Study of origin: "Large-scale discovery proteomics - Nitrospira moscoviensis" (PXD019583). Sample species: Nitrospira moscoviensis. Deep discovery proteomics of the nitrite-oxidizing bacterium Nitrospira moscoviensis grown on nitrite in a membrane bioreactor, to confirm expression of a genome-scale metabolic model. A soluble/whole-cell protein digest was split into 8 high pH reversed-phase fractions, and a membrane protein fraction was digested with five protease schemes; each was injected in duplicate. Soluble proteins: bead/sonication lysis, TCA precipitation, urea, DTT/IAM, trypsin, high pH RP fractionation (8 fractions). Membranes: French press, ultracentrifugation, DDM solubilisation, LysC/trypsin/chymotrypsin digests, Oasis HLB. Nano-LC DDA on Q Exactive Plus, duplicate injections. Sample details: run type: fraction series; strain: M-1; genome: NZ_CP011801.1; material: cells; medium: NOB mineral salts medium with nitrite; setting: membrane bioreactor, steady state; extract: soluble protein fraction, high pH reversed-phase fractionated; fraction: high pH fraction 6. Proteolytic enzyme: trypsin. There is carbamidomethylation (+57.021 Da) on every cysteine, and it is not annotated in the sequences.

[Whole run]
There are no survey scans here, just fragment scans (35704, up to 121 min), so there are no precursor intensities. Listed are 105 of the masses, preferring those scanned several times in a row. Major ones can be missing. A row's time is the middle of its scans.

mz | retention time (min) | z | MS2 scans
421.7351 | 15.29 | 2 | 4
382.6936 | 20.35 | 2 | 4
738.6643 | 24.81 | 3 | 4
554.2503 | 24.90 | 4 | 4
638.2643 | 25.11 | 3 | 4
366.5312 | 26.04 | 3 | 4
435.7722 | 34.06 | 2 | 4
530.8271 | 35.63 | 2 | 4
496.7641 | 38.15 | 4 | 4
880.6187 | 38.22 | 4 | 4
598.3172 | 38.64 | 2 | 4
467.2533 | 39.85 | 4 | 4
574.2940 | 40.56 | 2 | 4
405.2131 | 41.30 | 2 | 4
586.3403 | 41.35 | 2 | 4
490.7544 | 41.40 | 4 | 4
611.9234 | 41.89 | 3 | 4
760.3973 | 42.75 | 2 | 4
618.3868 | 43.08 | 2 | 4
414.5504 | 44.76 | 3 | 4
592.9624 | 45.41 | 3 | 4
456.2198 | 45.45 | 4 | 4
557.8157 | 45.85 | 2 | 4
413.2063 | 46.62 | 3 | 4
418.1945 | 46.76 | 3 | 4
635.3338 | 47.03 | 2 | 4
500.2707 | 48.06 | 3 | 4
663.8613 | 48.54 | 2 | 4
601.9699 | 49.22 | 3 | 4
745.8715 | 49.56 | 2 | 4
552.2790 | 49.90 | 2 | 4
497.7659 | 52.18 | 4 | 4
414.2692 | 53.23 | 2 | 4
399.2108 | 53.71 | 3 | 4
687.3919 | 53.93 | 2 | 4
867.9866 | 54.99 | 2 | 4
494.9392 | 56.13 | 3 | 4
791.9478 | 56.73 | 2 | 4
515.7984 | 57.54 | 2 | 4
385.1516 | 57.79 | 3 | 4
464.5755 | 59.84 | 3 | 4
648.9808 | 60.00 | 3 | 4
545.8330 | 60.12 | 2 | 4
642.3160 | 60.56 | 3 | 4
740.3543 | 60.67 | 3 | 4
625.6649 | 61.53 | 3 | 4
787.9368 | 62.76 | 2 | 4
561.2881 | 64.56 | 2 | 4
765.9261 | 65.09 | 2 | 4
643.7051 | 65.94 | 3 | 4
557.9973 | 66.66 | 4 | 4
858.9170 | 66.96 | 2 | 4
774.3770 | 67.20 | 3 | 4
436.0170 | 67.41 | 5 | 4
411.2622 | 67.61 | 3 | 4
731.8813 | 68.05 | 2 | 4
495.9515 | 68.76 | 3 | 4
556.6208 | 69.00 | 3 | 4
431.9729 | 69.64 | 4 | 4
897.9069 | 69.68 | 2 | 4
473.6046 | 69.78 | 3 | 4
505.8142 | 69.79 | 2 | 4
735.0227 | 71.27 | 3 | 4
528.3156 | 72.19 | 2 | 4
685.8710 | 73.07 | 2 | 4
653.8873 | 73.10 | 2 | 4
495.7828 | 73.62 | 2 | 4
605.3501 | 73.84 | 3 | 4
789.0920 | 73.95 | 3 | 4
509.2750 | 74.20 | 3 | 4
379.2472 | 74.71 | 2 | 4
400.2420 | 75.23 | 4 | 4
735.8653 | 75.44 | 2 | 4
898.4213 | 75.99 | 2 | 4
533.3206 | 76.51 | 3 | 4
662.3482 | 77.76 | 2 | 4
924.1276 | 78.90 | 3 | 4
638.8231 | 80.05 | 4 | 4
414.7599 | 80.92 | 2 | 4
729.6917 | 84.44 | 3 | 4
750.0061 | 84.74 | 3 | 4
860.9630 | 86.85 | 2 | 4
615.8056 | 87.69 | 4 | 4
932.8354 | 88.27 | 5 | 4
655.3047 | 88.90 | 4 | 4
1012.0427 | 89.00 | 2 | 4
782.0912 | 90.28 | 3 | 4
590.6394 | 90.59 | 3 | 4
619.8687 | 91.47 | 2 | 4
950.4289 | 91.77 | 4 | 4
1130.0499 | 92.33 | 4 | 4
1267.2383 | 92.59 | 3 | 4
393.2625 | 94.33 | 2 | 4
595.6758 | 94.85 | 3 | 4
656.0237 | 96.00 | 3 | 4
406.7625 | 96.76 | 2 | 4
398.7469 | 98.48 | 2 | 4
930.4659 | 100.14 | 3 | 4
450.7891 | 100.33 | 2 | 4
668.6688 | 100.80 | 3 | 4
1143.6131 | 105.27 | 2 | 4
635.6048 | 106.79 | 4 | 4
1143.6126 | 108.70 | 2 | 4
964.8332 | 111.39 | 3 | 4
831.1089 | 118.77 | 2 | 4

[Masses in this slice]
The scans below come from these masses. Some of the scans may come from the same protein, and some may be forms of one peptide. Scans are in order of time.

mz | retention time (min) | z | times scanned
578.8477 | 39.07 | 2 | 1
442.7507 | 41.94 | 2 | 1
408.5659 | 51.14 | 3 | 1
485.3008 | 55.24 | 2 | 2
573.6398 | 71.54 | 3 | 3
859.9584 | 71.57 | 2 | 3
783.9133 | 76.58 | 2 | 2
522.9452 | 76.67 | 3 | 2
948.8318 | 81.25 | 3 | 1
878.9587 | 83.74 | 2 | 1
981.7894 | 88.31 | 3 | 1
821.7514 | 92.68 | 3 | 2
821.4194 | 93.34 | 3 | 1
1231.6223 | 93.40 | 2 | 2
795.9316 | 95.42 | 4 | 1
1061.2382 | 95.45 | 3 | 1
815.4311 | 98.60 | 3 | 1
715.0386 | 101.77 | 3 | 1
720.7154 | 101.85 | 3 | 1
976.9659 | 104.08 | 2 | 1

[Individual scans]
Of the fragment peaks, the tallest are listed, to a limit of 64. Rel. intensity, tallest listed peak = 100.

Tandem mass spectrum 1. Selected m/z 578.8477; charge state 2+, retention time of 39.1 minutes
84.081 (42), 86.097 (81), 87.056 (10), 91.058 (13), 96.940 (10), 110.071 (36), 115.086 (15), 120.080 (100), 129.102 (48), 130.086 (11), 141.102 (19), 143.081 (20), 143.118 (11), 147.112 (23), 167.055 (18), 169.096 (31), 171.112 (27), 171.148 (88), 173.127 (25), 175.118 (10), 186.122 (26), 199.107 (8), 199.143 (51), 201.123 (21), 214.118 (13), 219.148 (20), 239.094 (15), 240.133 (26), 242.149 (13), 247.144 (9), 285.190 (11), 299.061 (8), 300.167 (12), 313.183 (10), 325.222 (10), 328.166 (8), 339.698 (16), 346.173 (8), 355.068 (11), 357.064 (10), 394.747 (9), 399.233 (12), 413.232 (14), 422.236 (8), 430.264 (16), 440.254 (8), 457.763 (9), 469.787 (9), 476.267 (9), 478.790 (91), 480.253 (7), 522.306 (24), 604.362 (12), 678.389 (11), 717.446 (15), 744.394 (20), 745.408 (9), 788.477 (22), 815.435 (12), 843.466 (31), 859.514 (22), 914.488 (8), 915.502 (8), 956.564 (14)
ID: ISPAAIKDLTK, secure
From: DUF4340 domain-containing protein (NITMOv2_1172, A0A0K2G9H5)
Assigned peaks: y9(2+) (478.790) | L/I immonium (86.097) | y1-H2O (129.102) | K-NH3 immonium (84.081) | internal PAA (240.133) | a2 (173.127) | y10(2+) (522.306) | y1 (147.112) | y8 (859.514) | y7 (788.477) | b2 (201.123) | y8(2+) (430.264) | y6 (717.446) | y9 (956.564) | y5 (604.362) | y1-NH3 (130.086) | y4 (476.267) | y7(2+) (394.747) | y9-H2O(2+) (469.787) | b5-H2O (422.236) | b5 (440.254)

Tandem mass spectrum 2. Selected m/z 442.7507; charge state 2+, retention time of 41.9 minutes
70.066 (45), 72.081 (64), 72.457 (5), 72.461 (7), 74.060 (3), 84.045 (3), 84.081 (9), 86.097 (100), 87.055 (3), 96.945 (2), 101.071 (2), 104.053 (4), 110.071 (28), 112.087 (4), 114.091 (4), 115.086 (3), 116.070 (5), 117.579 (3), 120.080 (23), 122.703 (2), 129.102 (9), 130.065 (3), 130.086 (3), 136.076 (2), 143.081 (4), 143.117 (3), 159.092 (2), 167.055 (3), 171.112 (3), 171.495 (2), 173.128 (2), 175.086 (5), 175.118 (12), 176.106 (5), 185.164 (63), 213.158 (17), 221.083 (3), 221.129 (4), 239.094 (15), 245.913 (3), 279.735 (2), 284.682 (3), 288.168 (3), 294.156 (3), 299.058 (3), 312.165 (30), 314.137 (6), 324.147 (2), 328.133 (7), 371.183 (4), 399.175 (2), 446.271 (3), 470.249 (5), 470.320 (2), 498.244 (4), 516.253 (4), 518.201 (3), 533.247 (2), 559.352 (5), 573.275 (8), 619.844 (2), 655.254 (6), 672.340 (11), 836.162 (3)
ID: unknown

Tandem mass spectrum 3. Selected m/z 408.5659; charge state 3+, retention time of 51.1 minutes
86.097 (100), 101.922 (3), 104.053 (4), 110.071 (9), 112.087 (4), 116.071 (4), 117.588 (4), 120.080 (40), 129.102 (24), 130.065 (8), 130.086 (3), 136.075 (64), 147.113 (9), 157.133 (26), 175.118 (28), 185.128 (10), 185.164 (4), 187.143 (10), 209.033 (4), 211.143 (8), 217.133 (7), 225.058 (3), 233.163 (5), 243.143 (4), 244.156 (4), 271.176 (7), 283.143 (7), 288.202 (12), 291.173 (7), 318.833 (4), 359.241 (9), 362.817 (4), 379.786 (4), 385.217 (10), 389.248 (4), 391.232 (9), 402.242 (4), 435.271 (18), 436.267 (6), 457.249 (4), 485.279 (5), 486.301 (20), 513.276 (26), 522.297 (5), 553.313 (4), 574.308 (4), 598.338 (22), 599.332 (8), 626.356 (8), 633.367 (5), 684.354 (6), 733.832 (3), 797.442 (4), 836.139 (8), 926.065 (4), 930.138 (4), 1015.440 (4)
ID: LRDQIYFLR, secure
From: Uncharacterized protein (NITMOv2_1004, A0A0K2G8Z6)
Assigned peaks: L/I immonium (86.097) | Y immonium (136.075) | F immonium (120.080) | y1 (175.118) | b4 (513.276) | y4 (598.338) | y3 (435.271) | y2 (288.202) | b3 (385.217) | b5 (626.356) | y2-NH3 (271.176) | a4 (485.279) | R-NH3 immonium (112.087)

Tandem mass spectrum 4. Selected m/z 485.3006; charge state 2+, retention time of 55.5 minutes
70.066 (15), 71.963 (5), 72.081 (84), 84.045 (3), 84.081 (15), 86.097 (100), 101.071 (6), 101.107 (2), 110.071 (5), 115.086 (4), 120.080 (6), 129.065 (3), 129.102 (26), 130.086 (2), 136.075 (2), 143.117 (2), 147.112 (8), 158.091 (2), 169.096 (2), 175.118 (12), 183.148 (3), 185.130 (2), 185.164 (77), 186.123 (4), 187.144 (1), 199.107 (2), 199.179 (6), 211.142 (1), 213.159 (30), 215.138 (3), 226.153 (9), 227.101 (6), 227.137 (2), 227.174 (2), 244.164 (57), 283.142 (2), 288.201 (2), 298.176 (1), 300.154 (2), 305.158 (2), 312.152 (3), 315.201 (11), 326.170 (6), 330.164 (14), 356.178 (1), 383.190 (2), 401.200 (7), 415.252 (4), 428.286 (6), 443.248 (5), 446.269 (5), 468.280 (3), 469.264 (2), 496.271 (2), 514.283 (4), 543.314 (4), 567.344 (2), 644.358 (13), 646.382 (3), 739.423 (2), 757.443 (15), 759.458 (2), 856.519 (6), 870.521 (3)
ID: VLLTDLAPK, secure
From: DUF4340 domain-containing protein (NITMOv2_1172, A0A0K2G9H5)
Assigned peaks: L/I immonium (86.097) | V immonium (72.081) | a2 (185.164) | y2 (244.164) | b2 (213.159) | y1-H2O (129.102) | P immonium (70.066) | K-NH3 immonium (84.081) | y7 (757.443) | internal LTD (330.164) | y6 (644.358) | y3 (315.201) | y2-H2O (226.153) | y1 (147.112) | internal TDLA (401.200) | internal LL-CO (199.179) | y4 (428.286) | internal LLTD (443.248) | y5 (543.314) | internal LT (215.138) | y8 (870.521) | internal LTD-H2O (312.152) | internal DLA (300.154) | internal LL (227.174) | y1-NH3 (130.086) | K immonium (101.107) | internal AP (169.096) | y7-H2O (739.423) | y2-NH3 (227.137) | internal LT-CO (187.144) | y3-NH3 (298.176)

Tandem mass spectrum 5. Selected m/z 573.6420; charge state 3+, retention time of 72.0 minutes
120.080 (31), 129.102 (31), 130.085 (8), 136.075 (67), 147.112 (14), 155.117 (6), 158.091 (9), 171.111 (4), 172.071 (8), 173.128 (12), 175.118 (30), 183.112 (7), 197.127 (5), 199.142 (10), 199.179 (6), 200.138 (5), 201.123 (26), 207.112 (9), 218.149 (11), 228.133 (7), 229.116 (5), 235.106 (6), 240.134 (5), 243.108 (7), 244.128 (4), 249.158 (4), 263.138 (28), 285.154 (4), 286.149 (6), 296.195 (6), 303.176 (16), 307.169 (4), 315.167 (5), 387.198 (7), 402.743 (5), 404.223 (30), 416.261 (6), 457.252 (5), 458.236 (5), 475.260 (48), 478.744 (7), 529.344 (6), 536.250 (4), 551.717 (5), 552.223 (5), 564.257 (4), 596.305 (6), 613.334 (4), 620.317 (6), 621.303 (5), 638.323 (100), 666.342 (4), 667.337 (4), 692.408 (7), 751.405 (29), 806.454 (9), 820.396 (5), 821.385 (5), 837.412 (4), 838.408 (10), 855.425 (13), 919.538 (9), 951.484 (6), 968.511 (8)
ID: LSLGNQAGNLLYATGAR, secure
From: DUF4340 domain-containing protein (NITMOv2_1172, A0A0K2G9H5)
Assigned peaks: y6 (638.323) | Y immonium (136.075) | y5 (475.260) | y1 (175.118) | y4 (404.223) | y7 (751.405) | b2 (201.123) | y3 (303.176) | b9 (855.425) | a2 (173.128) | b9-NH3 (838.408) | internal YA-CO (207.112) | y1-NH3 (158.091) | internal GN (172.071) | b10 (968.511) | b2-H2O (183.112) | y4-NH3 (387.198) | internal NQ (243.108) | internal NL (228.133) | b6-NH3 (596.305) | b3-H2O (296.195) | y3-NH3 (286.149) | internal YA (235.106) | y6-H2O (620.317) | b10-NH3 (951.484) | y5-NH3 (458.236) | internal NL-CO (200.138) | y5-H2O (457.252) | b9-H2O (837.412) | internal LG (171.111) | b7-NH3 (667.337) | internal LGN (285.154) | y13-NH3(2+) (666.342)

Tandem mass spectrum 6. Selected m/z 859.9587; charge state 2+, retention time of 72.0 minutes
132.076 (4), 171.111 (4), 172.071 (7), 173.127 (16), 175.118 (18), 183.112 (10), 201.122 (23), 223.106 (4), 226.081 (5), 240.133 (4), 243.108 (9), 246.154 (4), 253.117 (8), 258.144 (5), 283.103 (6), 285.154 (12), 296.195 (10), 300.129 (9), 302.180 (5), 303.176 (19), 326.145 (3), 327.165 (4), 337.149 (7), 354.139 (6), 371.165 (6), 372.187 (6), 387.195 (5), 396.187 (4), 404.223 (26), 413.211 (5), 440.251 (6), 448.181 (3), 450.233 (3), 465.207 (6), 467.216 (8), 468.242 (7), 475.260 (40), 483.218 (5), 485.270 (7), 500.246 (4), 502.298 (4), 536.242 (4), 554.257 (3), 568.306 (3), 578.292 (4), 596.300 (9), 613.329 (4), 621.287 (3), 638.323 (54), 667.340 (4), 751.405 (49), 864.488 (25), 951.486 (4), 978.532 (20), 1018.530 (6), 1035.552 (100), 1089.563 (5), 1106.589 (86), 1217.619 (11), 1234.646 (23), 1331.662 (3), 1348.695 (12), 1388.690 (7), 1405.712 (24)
Same neutral mass as scan 5, in a different charge state and at about the same time. Shared peaks include scan 5's b2, y1, y3, y4, y5, y6 and y7.
ID: LSLGNQAGNLLYATGAR, secure
From: DUF4340 domain-containing protein (NITMOv2_1172, A0A0K2G9H5)
Assigned peaks: y10 (1035.552) | y11 (1106.589) | y6 (638.323) | y7 (751.405) | y5 (475.260) | y4 (404.223) | y8 (864.488) | y14 (1405.712) | y12 (1234.646) | b2 (201.122) | y9 (978.532) | y3 (303.176) | y1 (175.118) | a2 (173.127) | y13 (1348.695) | internal LGN (285.154) | y12-NH3 (1217.619) | b2-H2O (183.112) | b3-H2O (296.195) | internal NQ (243.108) | internal GNQ (300.129) | b6-NH3 (596.300) | internal GN (172.071) | b5 (485.270) | b5-NH3 (468.242) | y14-NH3 (1388.690) | internal SLGN (372.187) | internal GNQA (371.165) | y10-NH3 (1018.530) | y11-NH3 (1089.563) | internal SLG (258.144) | internal LGNQ (413.211) | y4-NH3 (387.195) | b7-NH3 (667.340) | internal SLG-H2O (240.133) | internal LG (171.111) | b10-NH3 (951.486) | b6 (613.329) | y2 (246.154) | y13-NH3 (1331.662)

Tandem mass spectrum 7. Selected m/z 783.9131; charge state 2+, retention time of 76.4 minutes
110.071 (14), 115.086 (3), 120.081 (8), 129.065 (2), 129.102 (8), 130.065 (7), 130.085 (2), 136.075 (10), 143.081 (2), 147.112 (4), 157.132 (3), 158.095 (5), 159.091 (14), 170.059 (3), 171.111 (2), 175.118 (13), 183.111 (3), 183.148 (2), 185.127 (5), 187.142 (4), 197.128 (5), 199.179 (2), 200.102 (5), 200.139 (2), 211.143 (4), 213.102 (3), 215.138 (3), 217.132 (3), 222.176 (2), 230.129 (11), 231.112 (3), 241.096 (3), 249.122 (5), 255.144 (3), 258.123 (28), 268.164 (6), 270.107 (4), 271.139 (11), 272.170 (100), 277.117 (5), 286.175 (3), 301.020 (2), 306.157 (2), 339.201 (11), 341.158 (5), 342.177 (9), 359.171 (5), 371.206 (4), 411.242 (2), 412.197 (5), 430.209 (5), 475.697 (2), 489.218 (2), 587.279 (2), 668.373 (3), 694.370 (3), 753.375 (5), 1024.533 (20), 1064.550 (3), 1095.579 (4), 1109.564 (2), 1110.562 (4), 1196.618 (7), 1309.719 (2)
ID: WAITAPLQVEADPR, secure
From: DUF4340 domain-containing protein (NITMOv2_1172, A0A0K2G9H5)
Assigned peaks: y2 (272.170) | b2 (258.123) | y9 (1024.533) | W immonium (159.091) | y1 (175.118) | a2 (230.129) | internal PLQ (339.201) | y11 (1196.618) | internal AIT-H2O (268.164) | y1-NH3 (158.095) | internal AI (185.127) | internal IT-H2O (197.128) | internal PL (211.143) | y10 (1095.579) | b3 (371.206) | internal IT-CO (187.142) | internal IT (215.138) | y2-NH3 (255.144) | internal AI-CO (157.132) | internal AIT (286.175) | internal PL-CO (183.148) | y12 (1309.719) | y5 (587.279)

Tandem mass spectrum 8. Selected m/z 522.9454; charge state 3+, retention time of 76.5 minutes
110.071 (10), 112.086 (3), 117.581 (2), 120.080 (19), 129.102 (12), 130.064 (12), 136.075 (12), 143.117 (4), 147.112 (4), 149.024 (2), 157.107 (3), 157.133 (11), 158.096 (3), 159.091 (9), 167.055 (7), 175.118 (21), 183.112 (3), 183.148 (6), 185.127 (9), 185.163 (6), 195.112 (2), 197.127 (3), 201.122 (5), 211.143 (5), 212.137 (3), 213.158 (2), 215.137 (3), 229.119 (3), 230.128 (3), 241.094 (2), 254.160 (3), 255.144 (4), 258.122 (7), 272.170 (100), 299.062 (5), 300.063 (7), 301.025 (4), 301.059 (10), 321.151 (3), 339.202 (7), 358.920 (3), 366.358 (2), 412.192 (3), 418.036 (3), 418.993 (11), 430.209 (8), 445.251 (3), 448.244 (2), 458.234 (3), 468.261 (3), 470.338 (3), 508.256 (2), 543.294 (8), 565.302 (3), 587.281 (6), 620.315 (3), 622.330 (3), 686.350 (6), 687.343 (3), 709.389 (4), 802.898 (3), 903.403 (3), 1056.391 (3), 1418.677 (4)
Same neutral mass as scan 7, in a different charge state and at about the same time. Recurring here: scan 7's b2, y1, y2 and y5.
ID: WAITAPLQVEADPR, secure
From: DUF4340 domain-containing protein (NITMOv2_1172, A0A0K2G9H5)
Assigned peaks: y2 (272.170) | y1 (175.118) | W immonium (159.091) | b5 (543.294) | b2 (258.122) | internal PLQ (339.202) | y5 (587.281) | y6 (686.350) | y2-NH3 (255.144) | R-NH3 immonium (112.086) | a2 (230.128) | y4 (458.234) | b6-H2O (622.330) | y2-H2O (254.160) | y1-H2O (157.107)

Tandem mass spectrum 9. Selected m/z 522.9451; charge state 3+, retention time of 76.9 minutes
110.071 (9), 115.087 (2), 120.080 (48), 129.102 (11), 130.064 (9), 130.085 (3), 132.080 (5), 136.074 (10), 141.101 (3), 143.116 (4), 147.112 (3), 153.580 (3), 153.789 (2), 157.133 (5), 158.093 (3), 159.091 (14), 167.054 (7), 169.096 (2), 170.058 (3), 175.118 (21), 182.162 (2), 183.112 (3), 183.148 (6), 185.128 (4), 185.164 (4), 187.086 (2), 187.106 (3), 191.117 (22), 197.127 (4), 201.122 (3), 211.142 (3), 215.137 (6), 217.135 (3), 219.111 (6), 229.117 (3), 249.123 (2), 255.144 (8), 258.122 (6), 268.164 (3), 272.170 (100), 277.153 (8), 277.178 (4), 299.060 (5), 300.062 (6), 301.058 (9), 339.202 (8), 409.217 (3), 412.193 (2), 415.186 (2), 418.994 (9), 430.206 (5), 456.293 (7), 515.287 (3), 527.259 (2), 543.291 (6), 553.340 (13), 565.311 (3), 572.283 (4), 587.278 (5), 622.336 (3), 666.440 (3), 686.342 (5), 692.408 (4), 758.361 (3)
Same precursor as scan 8 and at about the same time. Recurring here: scan 8's b2, b5, y1, y2, y5 and y6.
ID: WAITAPLQVEADPR, probable
From: DUF4340 domain-containing protein (NITMOv2_1172, A0A0K2G9H5)
Assigned peaks: y2 (272.170) | y1 (175.118) | W immonium (159.091) | internal PLQ (339.202) | y2-NH3 (255.144) | b5 (543.291) | b2 (258.122) | y6 (686.342) | y5 (587.278) | b6-H2O (622.336) | y1-NH3 (158.093)

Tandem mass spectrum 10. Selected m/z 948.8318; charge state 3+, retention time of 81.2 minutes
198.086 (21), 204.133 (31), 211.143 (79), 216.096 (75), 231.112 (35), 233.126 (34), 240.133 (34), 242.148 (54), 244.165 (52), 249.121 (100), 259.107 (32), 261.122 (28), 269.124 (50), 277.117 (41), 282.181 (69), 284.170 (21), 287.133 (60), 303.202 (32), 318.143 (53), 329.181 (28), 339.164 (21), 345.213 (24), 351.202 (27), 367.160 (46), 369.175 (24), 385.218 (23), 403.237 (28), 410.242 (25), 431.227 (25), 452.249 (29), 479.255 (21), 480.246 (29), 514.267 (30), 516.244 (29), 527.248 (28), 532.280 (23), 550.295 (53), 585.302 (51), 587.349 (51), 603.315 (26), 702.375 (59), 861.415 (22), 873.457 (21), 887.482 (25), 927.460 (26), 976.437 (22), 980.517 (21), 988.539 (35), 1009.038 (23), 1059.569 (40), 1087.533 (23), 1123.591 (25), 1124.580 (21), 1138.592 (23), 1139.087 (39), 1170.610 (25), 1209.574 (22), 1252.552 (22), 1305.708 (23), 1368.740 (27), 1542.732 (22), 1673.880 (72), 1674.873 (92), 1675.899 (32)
ID: QSAPLAPYGLTAPAAEFVATGKN[Deamidated]GQVVGK at M+1, probable
From: DUF4340 domain-containing protein (NITMOv2_1172, A0A0K2G9H5)
Assigned peaks: y17 iso1 (1674.873) | b2 (216.096) | y17 (1673.880) | internal APL (282.181) | b3 (287.133) | y7 (702.375) | b6-H2O (550.295) | internal PYG (318.143) | y6 (587.349) | b3-H2O (269.124) | b4-NH3 (367.160) | y11 (1059.569) | y23(2+) iso1 (1139.087) | y10 (988.539) | internal APA (240.133) | y3 (303.202) | y2 (204.133) | b5-NH3 (480.246) | internal PAAEF (516.244) | internal VATG (329.181) | y9 (887.482) | b12 (1170.610) | internal PYGL (431.227) | internal PAAE (369.175) | y23(2+) (1138.592) | y13 (1305.708) | b2-H2O (198.086) | b10-H2O (980.517) | b5-H2O (479.255)

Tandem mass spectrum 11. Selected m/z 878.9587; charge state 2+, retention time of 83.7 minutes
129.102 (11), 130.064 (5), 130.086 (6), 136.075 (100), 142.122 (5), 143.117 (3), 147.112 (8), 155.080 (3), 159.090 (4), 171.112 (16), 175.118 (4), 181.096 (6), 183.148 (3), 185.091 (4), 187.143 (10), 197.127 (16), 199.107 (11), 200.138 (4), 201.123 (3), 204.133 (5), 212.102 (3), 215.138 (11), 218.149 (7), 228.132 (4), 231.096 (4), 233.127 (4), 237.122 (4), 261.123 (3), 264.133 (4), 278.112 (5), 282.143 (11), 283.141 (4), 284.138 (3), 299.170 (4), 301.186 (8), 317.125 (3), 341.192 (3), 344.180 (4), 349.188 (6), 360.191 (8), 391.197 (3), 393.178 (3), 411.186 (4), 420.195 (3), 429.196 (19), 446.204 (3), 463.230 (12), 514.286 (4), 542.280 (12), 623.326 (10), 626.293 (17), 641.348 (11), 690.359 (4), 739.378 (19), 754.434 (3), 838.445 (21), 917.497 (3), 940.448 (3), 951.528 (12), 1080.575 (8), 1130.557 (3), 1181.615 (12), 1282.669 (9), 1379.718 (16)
ID: LTYPTTEIVLYNMAK, secure
From: DUF4340 domain-containing protein (NITMOv2_1172, A0A0K2G9H5)
Assigned peaks: Y immonium (136.075) | y7 (838.445) | y6 (739.378) | internal PTTE (429.196) | y5 (626.293) | y12 (1379.718) | b2-H2O (197.127) | internal PT-CO (171.112) | y10 (1181.615) | y8 (951.528) | internal PTTEI (542.280) | y4 (463.230) | y1-H2O (129.102) | b2 (215.138) | internal PTTEIV (641.348) | internal PT (199.107) | a2 (187.143) | y11 (1282.669) | b3-H2O (360.191) | y1 (147.112) | y9 (1080.575) | y2 (218.149) | y3 (349.188) | internal PT-H2O (181.096) | y1-NH3 (130.086) | internal YN (278.112) | internal YP-CO (233.127) | y2-H2O (200.138) | internal TEI (344.180) | internal TE (231.096) | y12(2+) (690.359) | y4-NH3 (446.204) | internal YP (261.123) | y2-NH3 (201.123) | internal LYN (391.197) | internal NMA (317.125)

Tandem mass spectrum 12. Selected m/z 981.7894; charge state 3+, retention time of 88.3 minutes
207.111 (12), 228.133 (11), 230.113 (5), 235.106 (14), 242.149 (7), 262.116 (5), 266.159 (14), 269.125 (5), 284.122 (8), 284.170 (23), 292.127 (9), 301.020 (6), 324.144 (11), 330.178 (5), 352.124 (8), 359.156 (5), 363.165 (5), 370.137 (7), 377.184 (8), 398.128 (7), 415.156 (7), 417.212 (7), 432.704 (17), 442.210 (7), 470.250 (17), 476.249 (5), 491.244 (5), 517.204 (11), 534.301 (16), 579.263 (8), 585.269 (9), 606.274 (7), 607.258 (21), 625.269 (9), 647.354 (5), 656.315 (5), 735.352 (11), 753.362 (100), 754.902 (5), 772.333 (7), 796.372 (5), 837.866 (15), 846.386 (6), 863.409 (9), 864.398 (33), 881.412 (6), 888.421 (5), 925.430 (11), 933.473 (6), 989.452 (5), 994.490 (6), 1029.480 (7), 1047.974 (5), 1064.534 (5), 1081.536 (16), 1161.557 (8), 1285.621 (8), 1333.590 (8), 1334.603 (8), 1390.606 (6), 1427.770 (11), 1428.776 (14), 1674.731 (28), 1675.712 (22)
ID: YAVGAALGAACYVPEDGDHVGYVMWNR at M+2, uncertain
From: Uncharacterized protein (NITMOv2_1004, A0A0K2G8Z6), if the peptide is right
Assigned peaks: y14 (1674.731) | y14(2+) (837.866) | b2 (235.106) | a2 (207.111) | y7 (925.430) | y9 (1161.557) | y11 iso1 (1334.603) | y11 (1333.590) | y4 (606.274)

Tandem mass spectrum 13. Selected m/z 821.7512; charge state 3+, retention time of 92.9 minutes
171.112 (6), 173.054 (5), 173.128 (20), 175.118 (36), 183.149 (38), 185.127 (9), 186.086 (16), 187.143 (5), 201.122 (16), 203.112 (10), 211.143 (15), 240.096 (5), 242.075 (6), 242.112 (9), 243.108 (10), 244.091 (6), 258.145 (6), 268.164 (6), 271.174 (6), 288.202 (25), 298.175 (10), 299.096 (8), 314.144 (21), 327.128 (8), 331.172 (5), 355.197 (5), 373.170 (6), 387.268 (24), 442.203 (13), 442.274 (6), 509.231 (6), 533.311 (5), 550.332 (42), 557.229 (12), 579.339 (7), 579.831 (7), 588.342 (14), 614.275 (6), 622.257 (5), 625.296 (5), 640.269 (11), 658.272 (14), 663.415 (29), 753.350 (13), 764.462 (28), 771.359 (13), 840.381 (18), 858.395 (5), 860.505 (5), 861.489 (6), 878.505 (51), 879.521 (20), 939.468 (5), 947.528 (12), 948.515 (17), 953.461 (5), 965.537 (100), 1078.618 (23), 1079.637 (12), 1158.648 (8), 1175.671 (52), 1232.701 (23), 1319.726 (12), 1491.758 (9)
ID: AGGQQDTISIGDSGPLSNTLYVLR at M+1, secure
From: DUF4340 domain-containing protein (NITMOv2_1172, A0A0K2G9H5)
Assigned peaks: y8 (965.537) | y10 (1175.671) | y7 (878.505) | y4 (550.332) | internal PL-CO (183.149) | y1 (175.118) | y5 (663.415) | y6 (764.462) | y2 (288.202) | y3 (387.268) | y9 (1078.618) | y11 (1232.701) | b4 (314.144) | internal IS-CO (173.128) | b9-H2O (840.381) | y8-NH3 (948.515) | internal IS (201.122) | b3 (186.086) | internal PL (211.143) | b7 (658.272) | y10(2+) (588.342) | b5 (442.203) | b8 (771.359) | b8-H2O (753.350) | y8-H2O (947.528) | b6 (557.229) | y12 (1319.726) | b7-H2O (640.269) | internal GGQ (243.108) | internal PLS (298.175) | internal SGP (242.112) | y10-NH3 (1158.648) | y10-NH3(2+) (579.831) | y10-H2O(2+) (579.339) | internal SIG (258.145) | internal SIGD (373.170) | internal IG (171.112) | internal QD (244.091) | internal GPL (268.164) | y2-NH3 (271.174) | b9 (858.395) | y4-NH3 (533.311) | b10-H2O (953.461) | internal SGPL (355.197) | internal GD (173.054)

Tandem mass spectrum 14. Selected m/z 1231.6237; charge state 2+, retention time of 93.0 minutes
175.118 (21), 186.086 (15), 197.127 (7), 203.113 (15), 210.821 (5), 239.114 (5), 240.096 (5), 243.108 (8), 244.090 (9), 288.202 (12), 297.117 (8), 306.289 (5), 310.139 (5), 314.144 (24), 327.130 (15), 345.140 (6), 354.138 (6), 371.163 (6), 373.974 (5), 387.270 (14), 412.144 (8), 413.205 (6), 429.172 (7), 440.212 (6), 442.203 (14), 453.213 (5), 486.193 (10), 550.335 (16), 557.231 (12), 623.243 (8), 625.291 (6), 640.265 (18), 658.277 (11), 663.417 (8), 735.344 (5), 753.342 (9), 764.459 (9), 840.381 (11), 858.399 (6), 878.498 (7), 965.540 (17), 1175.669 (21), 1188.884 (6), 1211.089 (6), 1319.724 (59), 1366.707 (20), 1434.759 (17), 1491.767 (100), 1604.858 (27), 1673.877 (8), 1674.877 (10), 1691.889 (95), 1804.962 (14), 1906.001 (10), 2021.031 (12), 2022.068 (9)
ID: AGGQQDTISIGDSGPLSNTLYVLR, secure
From: DUF4340 domain-containing protein (NITMOv2_1172, A0A0K2G9H5)
Assigned peaks: y14 (1491.767) | y16 (1691.889) | y12 (1319.724) | y15 (1604.858) | b4 (314.144) | y10 (1175.669) | y1 (175.118) | b7-H2O (640.265) | y13 (1434.759) | y8 (965.540) | y4 (550.335) | internal QDT-H2O (327.130) | b3 (186.086) | y3 (387.270) | b5 (442.203) | y17 (1804.962) | y19 (2021.031) | y2 (288.202) | b6 (557.231) | b7 (658.277) | b9-H2O (840.381) | y18 (1906.001) | y16-NH3 (1674.877) | internal QD (244.090) | y6 (764.459) | b8-H2O (753.342) | b4-NH3 (297.117) | internal GGQ (243.108) | y16-H2O (1673.877) | y5 (663.417) | internal GQQD (429.172) | y7 (878.498) | b9 (858.399) | internal QDT (345.140) | internal GGQQ (371.163)

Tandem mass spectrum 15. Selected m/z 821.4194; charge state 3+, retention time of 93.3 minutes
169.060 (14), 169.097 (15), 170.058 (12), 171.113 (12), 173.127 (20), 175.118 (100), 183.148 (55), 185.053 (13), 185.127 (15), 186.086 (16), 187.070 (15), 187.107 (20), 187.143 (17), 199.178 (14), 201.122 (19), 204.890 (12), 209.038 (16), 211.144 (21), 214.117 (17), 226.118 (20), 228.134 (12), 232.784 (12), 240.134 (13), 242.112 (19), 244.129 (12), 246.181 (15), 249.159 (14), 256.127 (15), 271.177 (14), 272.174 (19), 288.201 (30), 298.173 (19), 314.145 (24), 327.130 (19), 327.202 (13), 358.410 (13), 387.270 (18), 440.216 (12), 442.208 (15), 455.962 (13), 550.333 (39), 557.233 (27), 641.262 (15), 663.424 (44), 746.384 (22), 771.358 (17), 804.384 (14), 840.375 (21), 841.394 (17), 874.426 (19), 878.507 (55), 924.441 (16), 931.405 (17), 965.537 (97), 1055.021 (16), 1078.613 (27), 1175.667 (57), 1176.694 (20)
Same neutral mass as scan 14, at another charge and at about the same time. The peaks in common include that scan's y1, y2, y3, y4, y5, y7, y8 and y10.
ID: AGGQQDTISIGDSGPLSNTLYVLR, secure
From: DUF4340 domain-containing protein (NITMOv2_1172, A0A0K2G9H5)
Assigned peaks: y1 (175.118) | y8 (965.537) | y10 (1175.667) | internal PL-CO (183.148) | y7 (878.507) | y5 (663.424) | y4 (550.333) | y2 (288.201) | y9 (1078.613) | b6 (557.233) | b4 (314.145) | y14(2+) (746.384) | b9-H2O (840.375) | internal PL (211.144) | internal IS-CO (173.127) | internal PLS (298.173) | internal SGP (242.112) | internal IS (201.122) | y3 (387.270) | b8 (771.358) | b3 (186.086) | b5 (442.208) | y2-NH3 (271.177) | internal IG (171.113)

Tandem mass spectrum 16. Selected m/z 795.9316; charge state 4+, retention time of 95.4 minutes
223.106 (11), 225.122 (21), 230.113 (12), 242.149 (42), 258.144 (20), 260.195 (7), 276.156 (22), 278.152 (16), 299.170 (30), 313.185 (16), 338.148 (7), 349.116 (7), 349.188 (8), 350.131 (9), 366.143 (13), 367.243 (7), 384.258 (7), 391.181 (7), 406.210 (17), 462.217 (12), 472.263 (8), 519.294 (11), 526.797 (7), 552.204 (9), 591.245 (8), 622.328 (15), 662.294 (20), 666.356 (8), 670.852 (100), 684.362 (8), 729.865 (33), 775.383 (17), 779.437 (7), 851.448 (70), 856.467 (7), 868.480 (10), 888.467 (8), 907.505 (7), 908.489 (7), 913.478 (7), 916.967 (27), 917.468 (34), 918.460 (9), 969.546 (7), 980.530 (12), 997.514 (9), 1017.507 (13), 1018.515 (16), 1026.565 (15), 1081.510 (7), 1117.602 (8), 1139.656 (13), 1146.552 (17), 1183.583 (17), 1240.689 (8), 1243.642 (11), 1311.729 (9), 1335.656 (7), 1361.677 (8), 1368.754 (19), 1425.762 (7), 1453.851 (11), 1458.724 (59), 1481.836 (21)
ID: LQGIFQVRPDILTQIPSKEELLAEADEK, secure
From: DUF4340 domain-containing protein (NITMOv2_1172, A0A0K2G9H5)
Assigned peaks: y13 (1458.724) | b2 (242.149) | y13(2+) (729.865) | b3 (299.170) | y2 (276.156) | b2-NH3 (225.122) | b13 (1481.836) | y2-H2O (258.144) | y6 (662.294) | y10 (1146.552) | y7 (775.383) | internal PSK (313.185) | y9 iso1 (1018.515) | y9 (1017.507) | y4 (462.217) | y26(3+) (980.530) | a13 (1453.851) | y12 (1361.677) | y8 (888.467) | y3 (391.181)

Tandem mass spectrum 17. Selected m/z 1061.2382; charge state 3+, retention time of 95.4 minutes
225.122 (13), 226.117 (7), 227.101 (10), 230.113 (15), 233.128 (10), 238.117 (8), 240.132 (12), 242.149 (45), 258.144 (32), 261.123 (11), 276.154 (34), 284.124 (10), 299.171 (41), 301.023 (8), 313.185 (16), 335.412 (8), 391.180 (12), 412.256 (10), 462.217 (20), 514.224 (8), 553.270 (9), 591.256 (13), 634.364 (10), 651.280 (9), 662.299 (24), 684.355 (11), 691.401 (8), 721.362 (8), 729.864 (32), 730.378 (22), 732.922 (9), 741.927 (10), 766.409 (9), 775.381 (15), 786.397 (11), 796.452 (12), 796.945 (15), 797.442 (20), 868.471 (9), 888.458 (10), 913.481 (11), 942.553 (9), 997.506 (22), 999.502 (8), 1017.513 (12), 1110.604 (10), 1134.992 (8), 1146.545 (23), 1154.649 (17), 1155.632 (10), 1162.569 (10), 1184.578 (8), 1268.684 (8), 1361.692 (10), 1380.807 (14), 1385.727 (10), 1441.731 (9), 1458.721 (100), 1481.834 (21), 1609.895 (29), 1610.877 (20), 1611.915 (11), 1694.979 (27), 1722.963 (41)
ID: LQGIFQVRPDILTQIPSKEELLAEADEK at M+1, probable
From: DUF4340 domain-containing protein (NITMOv2_1172, A0A0K2G9H5)
Assigned peaks: y13 (1458.721) | b2 (242.149) | b15 (1722.963) | b3 (299.171) | y2 (276.154) | y2-H2O (258.144) | y13(2+) (729.864) | b14 (1609.895) | a15 (1694.979) | y6 (662.299) | y10 (1146.545) | b13 (1481.834) | b14-NH3(2+) iso1 (797.442) | y4 (462.217) | b10 (1154.649) | internal PSK (313.185) | b14-NH3(2+) (796.945) | y7 (775.381) | internal TQ (230.113) | b12 (1380.807) | b2-NH3 (225.122) | y5 (591.256) | y9 (1017.513) | b14-H2O(2+) (796.452) | y3 (391.180) | y14(2+) (786.397) | internal PSKEEL (684.355) | b4 (412.256) | y8 (888.458) | y12 (1361.692) | b11(2+) (634.364) | b13-NH3(2+) (732.922) | y13-NH3 (1441.731) | b8 (942.553) | y13-NH3(2+) (721.362) | y9-H2O (999.502)

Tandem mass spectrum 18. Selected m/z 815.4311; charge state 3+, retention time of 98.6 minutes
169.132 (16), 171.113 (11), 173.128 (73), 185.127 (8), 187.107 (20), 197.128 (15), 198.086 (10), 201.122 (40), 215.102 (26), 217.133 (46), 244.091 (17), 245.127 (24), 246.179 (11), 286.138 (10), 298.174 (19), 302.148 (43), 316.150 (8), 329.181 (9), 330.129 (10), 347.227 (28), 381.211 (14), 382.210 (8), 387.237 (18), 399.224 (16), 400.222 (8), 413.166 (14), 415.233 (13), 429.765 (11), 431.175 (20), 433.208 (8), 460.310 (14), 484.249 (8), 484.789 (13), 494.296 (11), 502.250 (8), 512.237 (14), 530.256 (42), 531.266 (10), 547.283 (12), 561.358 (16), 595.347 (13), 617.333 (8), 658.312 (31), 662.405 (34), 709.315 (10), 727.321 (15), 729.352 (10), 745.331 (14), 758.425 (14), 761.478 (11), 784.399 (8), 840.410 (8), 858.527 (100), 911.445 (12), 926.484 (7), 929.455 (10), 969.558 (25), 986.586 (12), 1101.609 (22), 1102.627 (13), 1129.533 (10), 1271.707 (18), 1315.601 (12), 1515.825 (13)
ID: TVDDVGSALAPFGLDQPVTTITVK, secure
From: DUF4340 domain-containing protein (NITMOv2_1172, A0A0K2G9H5)
Assigned peaks: y8 (858.527) | a2 (173.128) | internal PF-CO (217.133) | internal PFG (302.148) | internal PFGLD (530.256) | b2 (201.122) | y6 (662.405) | internal PFGLDQ (658.312) | y3 (347.227) | internal VD (215.102) | y9-NH3 (969.558) | internal PF (245.127) | y10 (1101.609) | b4 (431.175) | internal VD-CO (187.107) | internal PVT (298.174) | y12 (1271.707) | internal DQ (244.091) | internal PVTT (399.224) | internal PV-CO (169.132) | y5 (561.358) | internal PV (197.128) | b8-H2O (727.321) | y14(2+) (758.425) | b4-H2O (413.166) | b8 (745.331) | y4 (460.310) | b5-H2O (512.237) | internal PFGL (415.233) | y9-H2O(2+) (484.789) | y14 (1515.825) | b10-H2O (911.445) | y9 (986.586) | y2 (246.179) | internal GL (171.113) | y7 (761.478) | y8(2+) (429.765) | internal GLD (286.138) | internal VDD (330.129) | b10 (929.455) | internal GSAL (329.181) | internal FGLD (433.208) | internal AL (185.127) | b3 (316.150) | b9-H2O (840.410)

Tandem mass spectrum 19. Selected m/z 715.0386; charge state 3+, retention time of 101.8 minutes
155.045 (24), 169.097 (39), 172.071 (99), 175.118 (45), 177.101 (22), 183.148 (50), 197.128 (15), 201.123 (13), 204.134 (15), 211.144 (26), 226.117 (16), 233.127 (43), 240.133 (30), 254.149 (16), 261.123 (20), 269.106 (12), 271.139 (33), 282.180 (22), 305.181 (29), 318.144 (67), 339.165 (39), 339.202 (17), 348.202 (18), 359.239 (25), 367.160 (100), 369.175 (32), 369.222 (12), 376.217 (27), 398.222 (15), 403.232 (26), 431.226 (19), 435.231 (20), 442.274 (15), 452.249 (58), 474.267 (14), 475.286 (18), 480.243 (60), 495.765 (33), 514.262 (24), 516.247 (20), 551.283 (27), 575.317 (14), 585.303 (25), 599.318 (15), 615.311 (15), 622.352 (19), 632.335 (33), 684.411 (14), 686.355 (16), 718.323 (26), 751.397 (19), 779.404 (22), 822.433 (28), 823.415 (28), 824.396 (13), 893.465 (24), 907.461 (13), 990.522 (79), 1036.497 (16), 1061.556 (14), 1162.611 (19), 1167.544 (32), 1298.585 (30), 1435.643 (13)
ID: [Gln->pyro-Glu]-QSAPLAPYGLTAPAAEFVATGK, secure
From: DUF4340 domain-containing protein (NITMOv2_1172, A0A0K2G9H5)
Assigned peaks: b4 (367.160) | y10 (990.522) | internal PYG (318.144) | b5 (480.243) | a5 (452.249) | a4 (339.165) | y10(2+) (495.765) | internal PAAE (369.175) | internal APA (240.133) | y3 (305.181) | y8 (822.433) | b6 (551.283) | y4 (376.217) | y9 (893.465) | internal APL (282.180) | internal PAAEF (516.247) | internal PYGL (431.226) | y6 (622.352) | y7 (751.397) | y12 (1162.611) | y5 (475.286) | y2 (204.134) | internal PAAEFV (615.311) | internal PLAPYG (599.318) | y11 (1061.556)

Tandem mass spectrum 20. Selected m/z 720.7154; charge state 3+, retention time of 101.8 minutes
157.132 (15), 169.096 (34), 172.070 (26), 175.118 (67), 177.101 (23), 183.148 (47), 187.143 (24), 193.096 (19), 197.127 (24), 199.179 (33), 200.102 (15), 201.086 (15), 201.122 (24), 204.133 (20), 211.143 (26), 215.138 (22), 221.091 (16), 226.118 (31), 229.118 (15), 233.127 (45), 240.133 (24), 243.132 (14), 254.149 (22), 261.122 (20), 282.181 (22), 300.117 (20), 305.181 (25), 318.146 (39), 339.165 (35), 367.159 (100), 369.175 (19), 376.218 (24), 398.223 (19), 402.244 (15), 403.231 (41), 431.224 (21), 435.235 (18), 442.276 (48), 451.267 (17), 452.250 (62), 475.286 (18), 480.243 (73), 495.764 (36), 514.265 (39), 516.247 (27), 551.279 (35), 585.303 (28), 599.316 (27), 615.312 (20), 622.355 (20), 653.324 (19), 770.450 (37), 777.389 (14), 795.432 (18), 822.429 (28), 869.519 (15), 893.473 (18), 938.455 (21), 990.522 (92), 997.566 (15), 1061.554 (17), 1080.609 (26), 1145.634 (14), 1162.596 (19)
Compared with scan 19, the neutral mass is about 17.03 Da heavier. The peaks in common include scan 19's y5, y6, y8, y9, y10, y10(2+), y11 and y12.
ID: QSAPLAPYGLTAPAAEFVATGK, probable
From: DUF4340 domain-containing protein (NITMOv2_1172, A0A0K2G9H5)
Assigned peaks: b4-NH3 (367.159) | y10 (990.522) | b5-NH3 (480.243) | internal PYG (318.146) | y10(2+) (495.764) | b6-NH3 (551.279) | y8 (822.429) | internal PLAPYG (599.316) | internal PAAEF (516.247) | y3 (305.181) | internal APA (240.133) | y4 (376.218) | internal APL (282.181) | internal PYGL (431.224) | internal PAAEFV (615.312) | y6 (622.355) | y2 (204.133) | y12 (1162.596) | internal PAAE (369.175) | y5 (475.286) | y9 (893.473) | y11 (1061.554)

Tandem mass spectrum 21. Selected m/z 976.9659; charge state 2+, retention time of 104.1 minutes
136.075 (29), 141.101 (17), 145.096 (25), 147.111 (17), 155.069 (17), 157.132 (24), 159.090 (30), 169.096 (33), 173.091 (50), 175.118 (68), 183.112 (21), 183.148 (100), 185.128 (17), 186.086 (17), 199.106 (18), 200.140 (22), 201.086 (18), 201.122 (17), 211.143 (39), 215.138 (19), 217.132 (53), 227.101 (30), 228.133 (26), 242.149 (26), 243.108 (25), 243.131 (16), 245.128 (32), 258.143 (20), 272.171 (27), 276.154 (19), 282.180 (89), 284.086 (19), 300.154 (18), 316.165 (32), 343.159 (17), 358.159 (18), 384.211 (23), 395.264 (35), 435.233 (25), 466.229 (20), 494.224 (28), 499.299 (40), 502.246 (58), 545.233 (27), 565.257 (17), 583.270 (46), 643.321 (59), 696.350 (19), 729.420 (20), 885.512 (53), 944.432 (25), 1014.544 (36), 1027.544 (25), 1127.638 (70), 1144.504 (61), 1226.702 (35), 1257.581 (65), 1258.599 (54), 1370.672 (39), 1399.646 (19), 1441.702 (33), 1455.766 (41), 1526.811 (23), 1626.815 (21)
ID: EGDPIAIIAEWDTFYGR, probable
From: Uncharacterized protein (NITMOv2_1004, A0A0K2G8Z6)
Assigned peaks: internal PIA (282.180) | y1 (175.118) | y10 (1257.581) | y9 (1144.504) | y5 (643.321) | b6 (583.270) | y11 (1370.672) | internal PIAI (395.264) | y12 (1441.702) | W immonium (159.090) | Y immonium (136.075) | b5-H2O (494.224) | y7 (944.432) | b3-H2O (284.086) | b7 (696.350) | b6-H2O (565.257)

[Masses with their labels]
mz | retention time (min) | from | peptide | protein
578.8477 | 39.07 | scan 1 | ISPAAIKDLTK | DUF4340 domain-containing protein (A0A0K2G9H5)
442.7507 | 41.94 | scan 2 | not assigned | -
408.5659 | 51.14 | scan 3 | LRDQIYFLR | Uncharacterized protein (A0A0K2G8Z6)
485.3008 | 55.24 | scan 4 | VLLTDLAPK | DUF4340 domain-containing protein (A0A0K2G9H5)
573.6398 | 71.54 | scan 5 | LSLGNQAGNLLYATGAR | DUF4340 domain-containing protein (A0A0K2G9H5)
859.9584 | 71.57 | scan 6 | LSLGNQAGNLLYATGAR | DUF4340 domain-containing protein (A0A0K2G9H5)
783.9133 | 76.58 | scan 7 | WAITAPLQVEADPR | DUF4340 domain-containing protein (A0A0K2G9H5)
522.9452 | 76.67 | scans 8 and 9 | WAITAPLQVEADPR | DUF4340 domain-containing protein (A0A0K2G9H5)
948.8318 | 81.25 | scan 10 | QSAPLAPYGLTAPAAEFVATGKN[Deamidated]GQVVGK at M+1 | DUF4340 domain-containing protein (A0A0K2G9H5)
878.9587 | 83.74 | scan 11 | LTYPTTEIVLYNMAK | DUF4340 domain-containing protein (A0A0K2G9H5)
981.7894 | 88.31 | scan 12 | YAVGAALGAACYVPEDGDHVGYVMWNR at M+2 (uncertain) | Uncharacterized protein (A0A0K2G8Z6), if the peptide is right
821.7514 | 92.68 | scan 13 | AGGQQDTISIGDSGPLSNTLYVLR at M+1 | DUF4340 domain-containing protein (A0A0K2G9H5)
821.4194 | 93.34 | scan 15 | AGGQQDTISIGDSGPLSNTLYVLR | DUF4340 domain-containing protein (A0A0K2G9H5)
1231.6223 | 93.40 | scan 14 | AGGQQDTISIGDSGPLSNTLYVLR | DUF4340 domain-containing protein (A0A0K2G9H5)
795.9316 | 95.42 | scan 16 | LQGIFQVRPDILTQIPSKEELLAEADEK | DUF4340 domain-containing protein (A0A0K2G9H5)
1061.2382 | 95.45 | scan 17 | LQGIFQVRPDILTQIPSKEELLAEADEK at M+1 | DUF4340 domain-containing protein (A0A0K2G9H5)
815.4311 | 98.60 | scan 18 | TVDDVGSALAPFGLDQPVTTITVK | DUF4340 domain-containing protein (A0A0K2G9H5)
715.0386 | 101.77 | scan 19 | [Gln->pyro-Glu]-QSAPLAPYGLTAPAAEFVATGK | DUF4340 domain-containing protein (A0A0K2G9H5)
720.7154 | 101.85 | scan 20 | QSAPLAPYGLTAPAAEFVATGK | DUF4340 domain-containing protein (A0A0K2G9H5)
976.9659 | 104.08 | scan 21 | EGDPIAIIAEWDTFYGR | Uncharacterized protein (A0A0K2G8Z6)

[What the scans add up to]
- Scans 1, 4, 5, 6, 7, 8, 9, 10, 11, 13, 14, 15, 16, 17, 18, 19 and 20: 10 peptides of DUF4340 domain-containing protein (NITMOv2_1172, A0A0K2G9H5). These scans cover residues 71-84, 101-148, 154-162, 190-204, 298-308 and 381-454 of its 457 residues.
- Scans 3 and 21: 2 peptides of Uncharacterized protein (NITMOv2_1004, A0A0K2G8Z6). These scans cover residues 343-359 and 977-985 of its 1050 residues. Scan 12 may belong here too.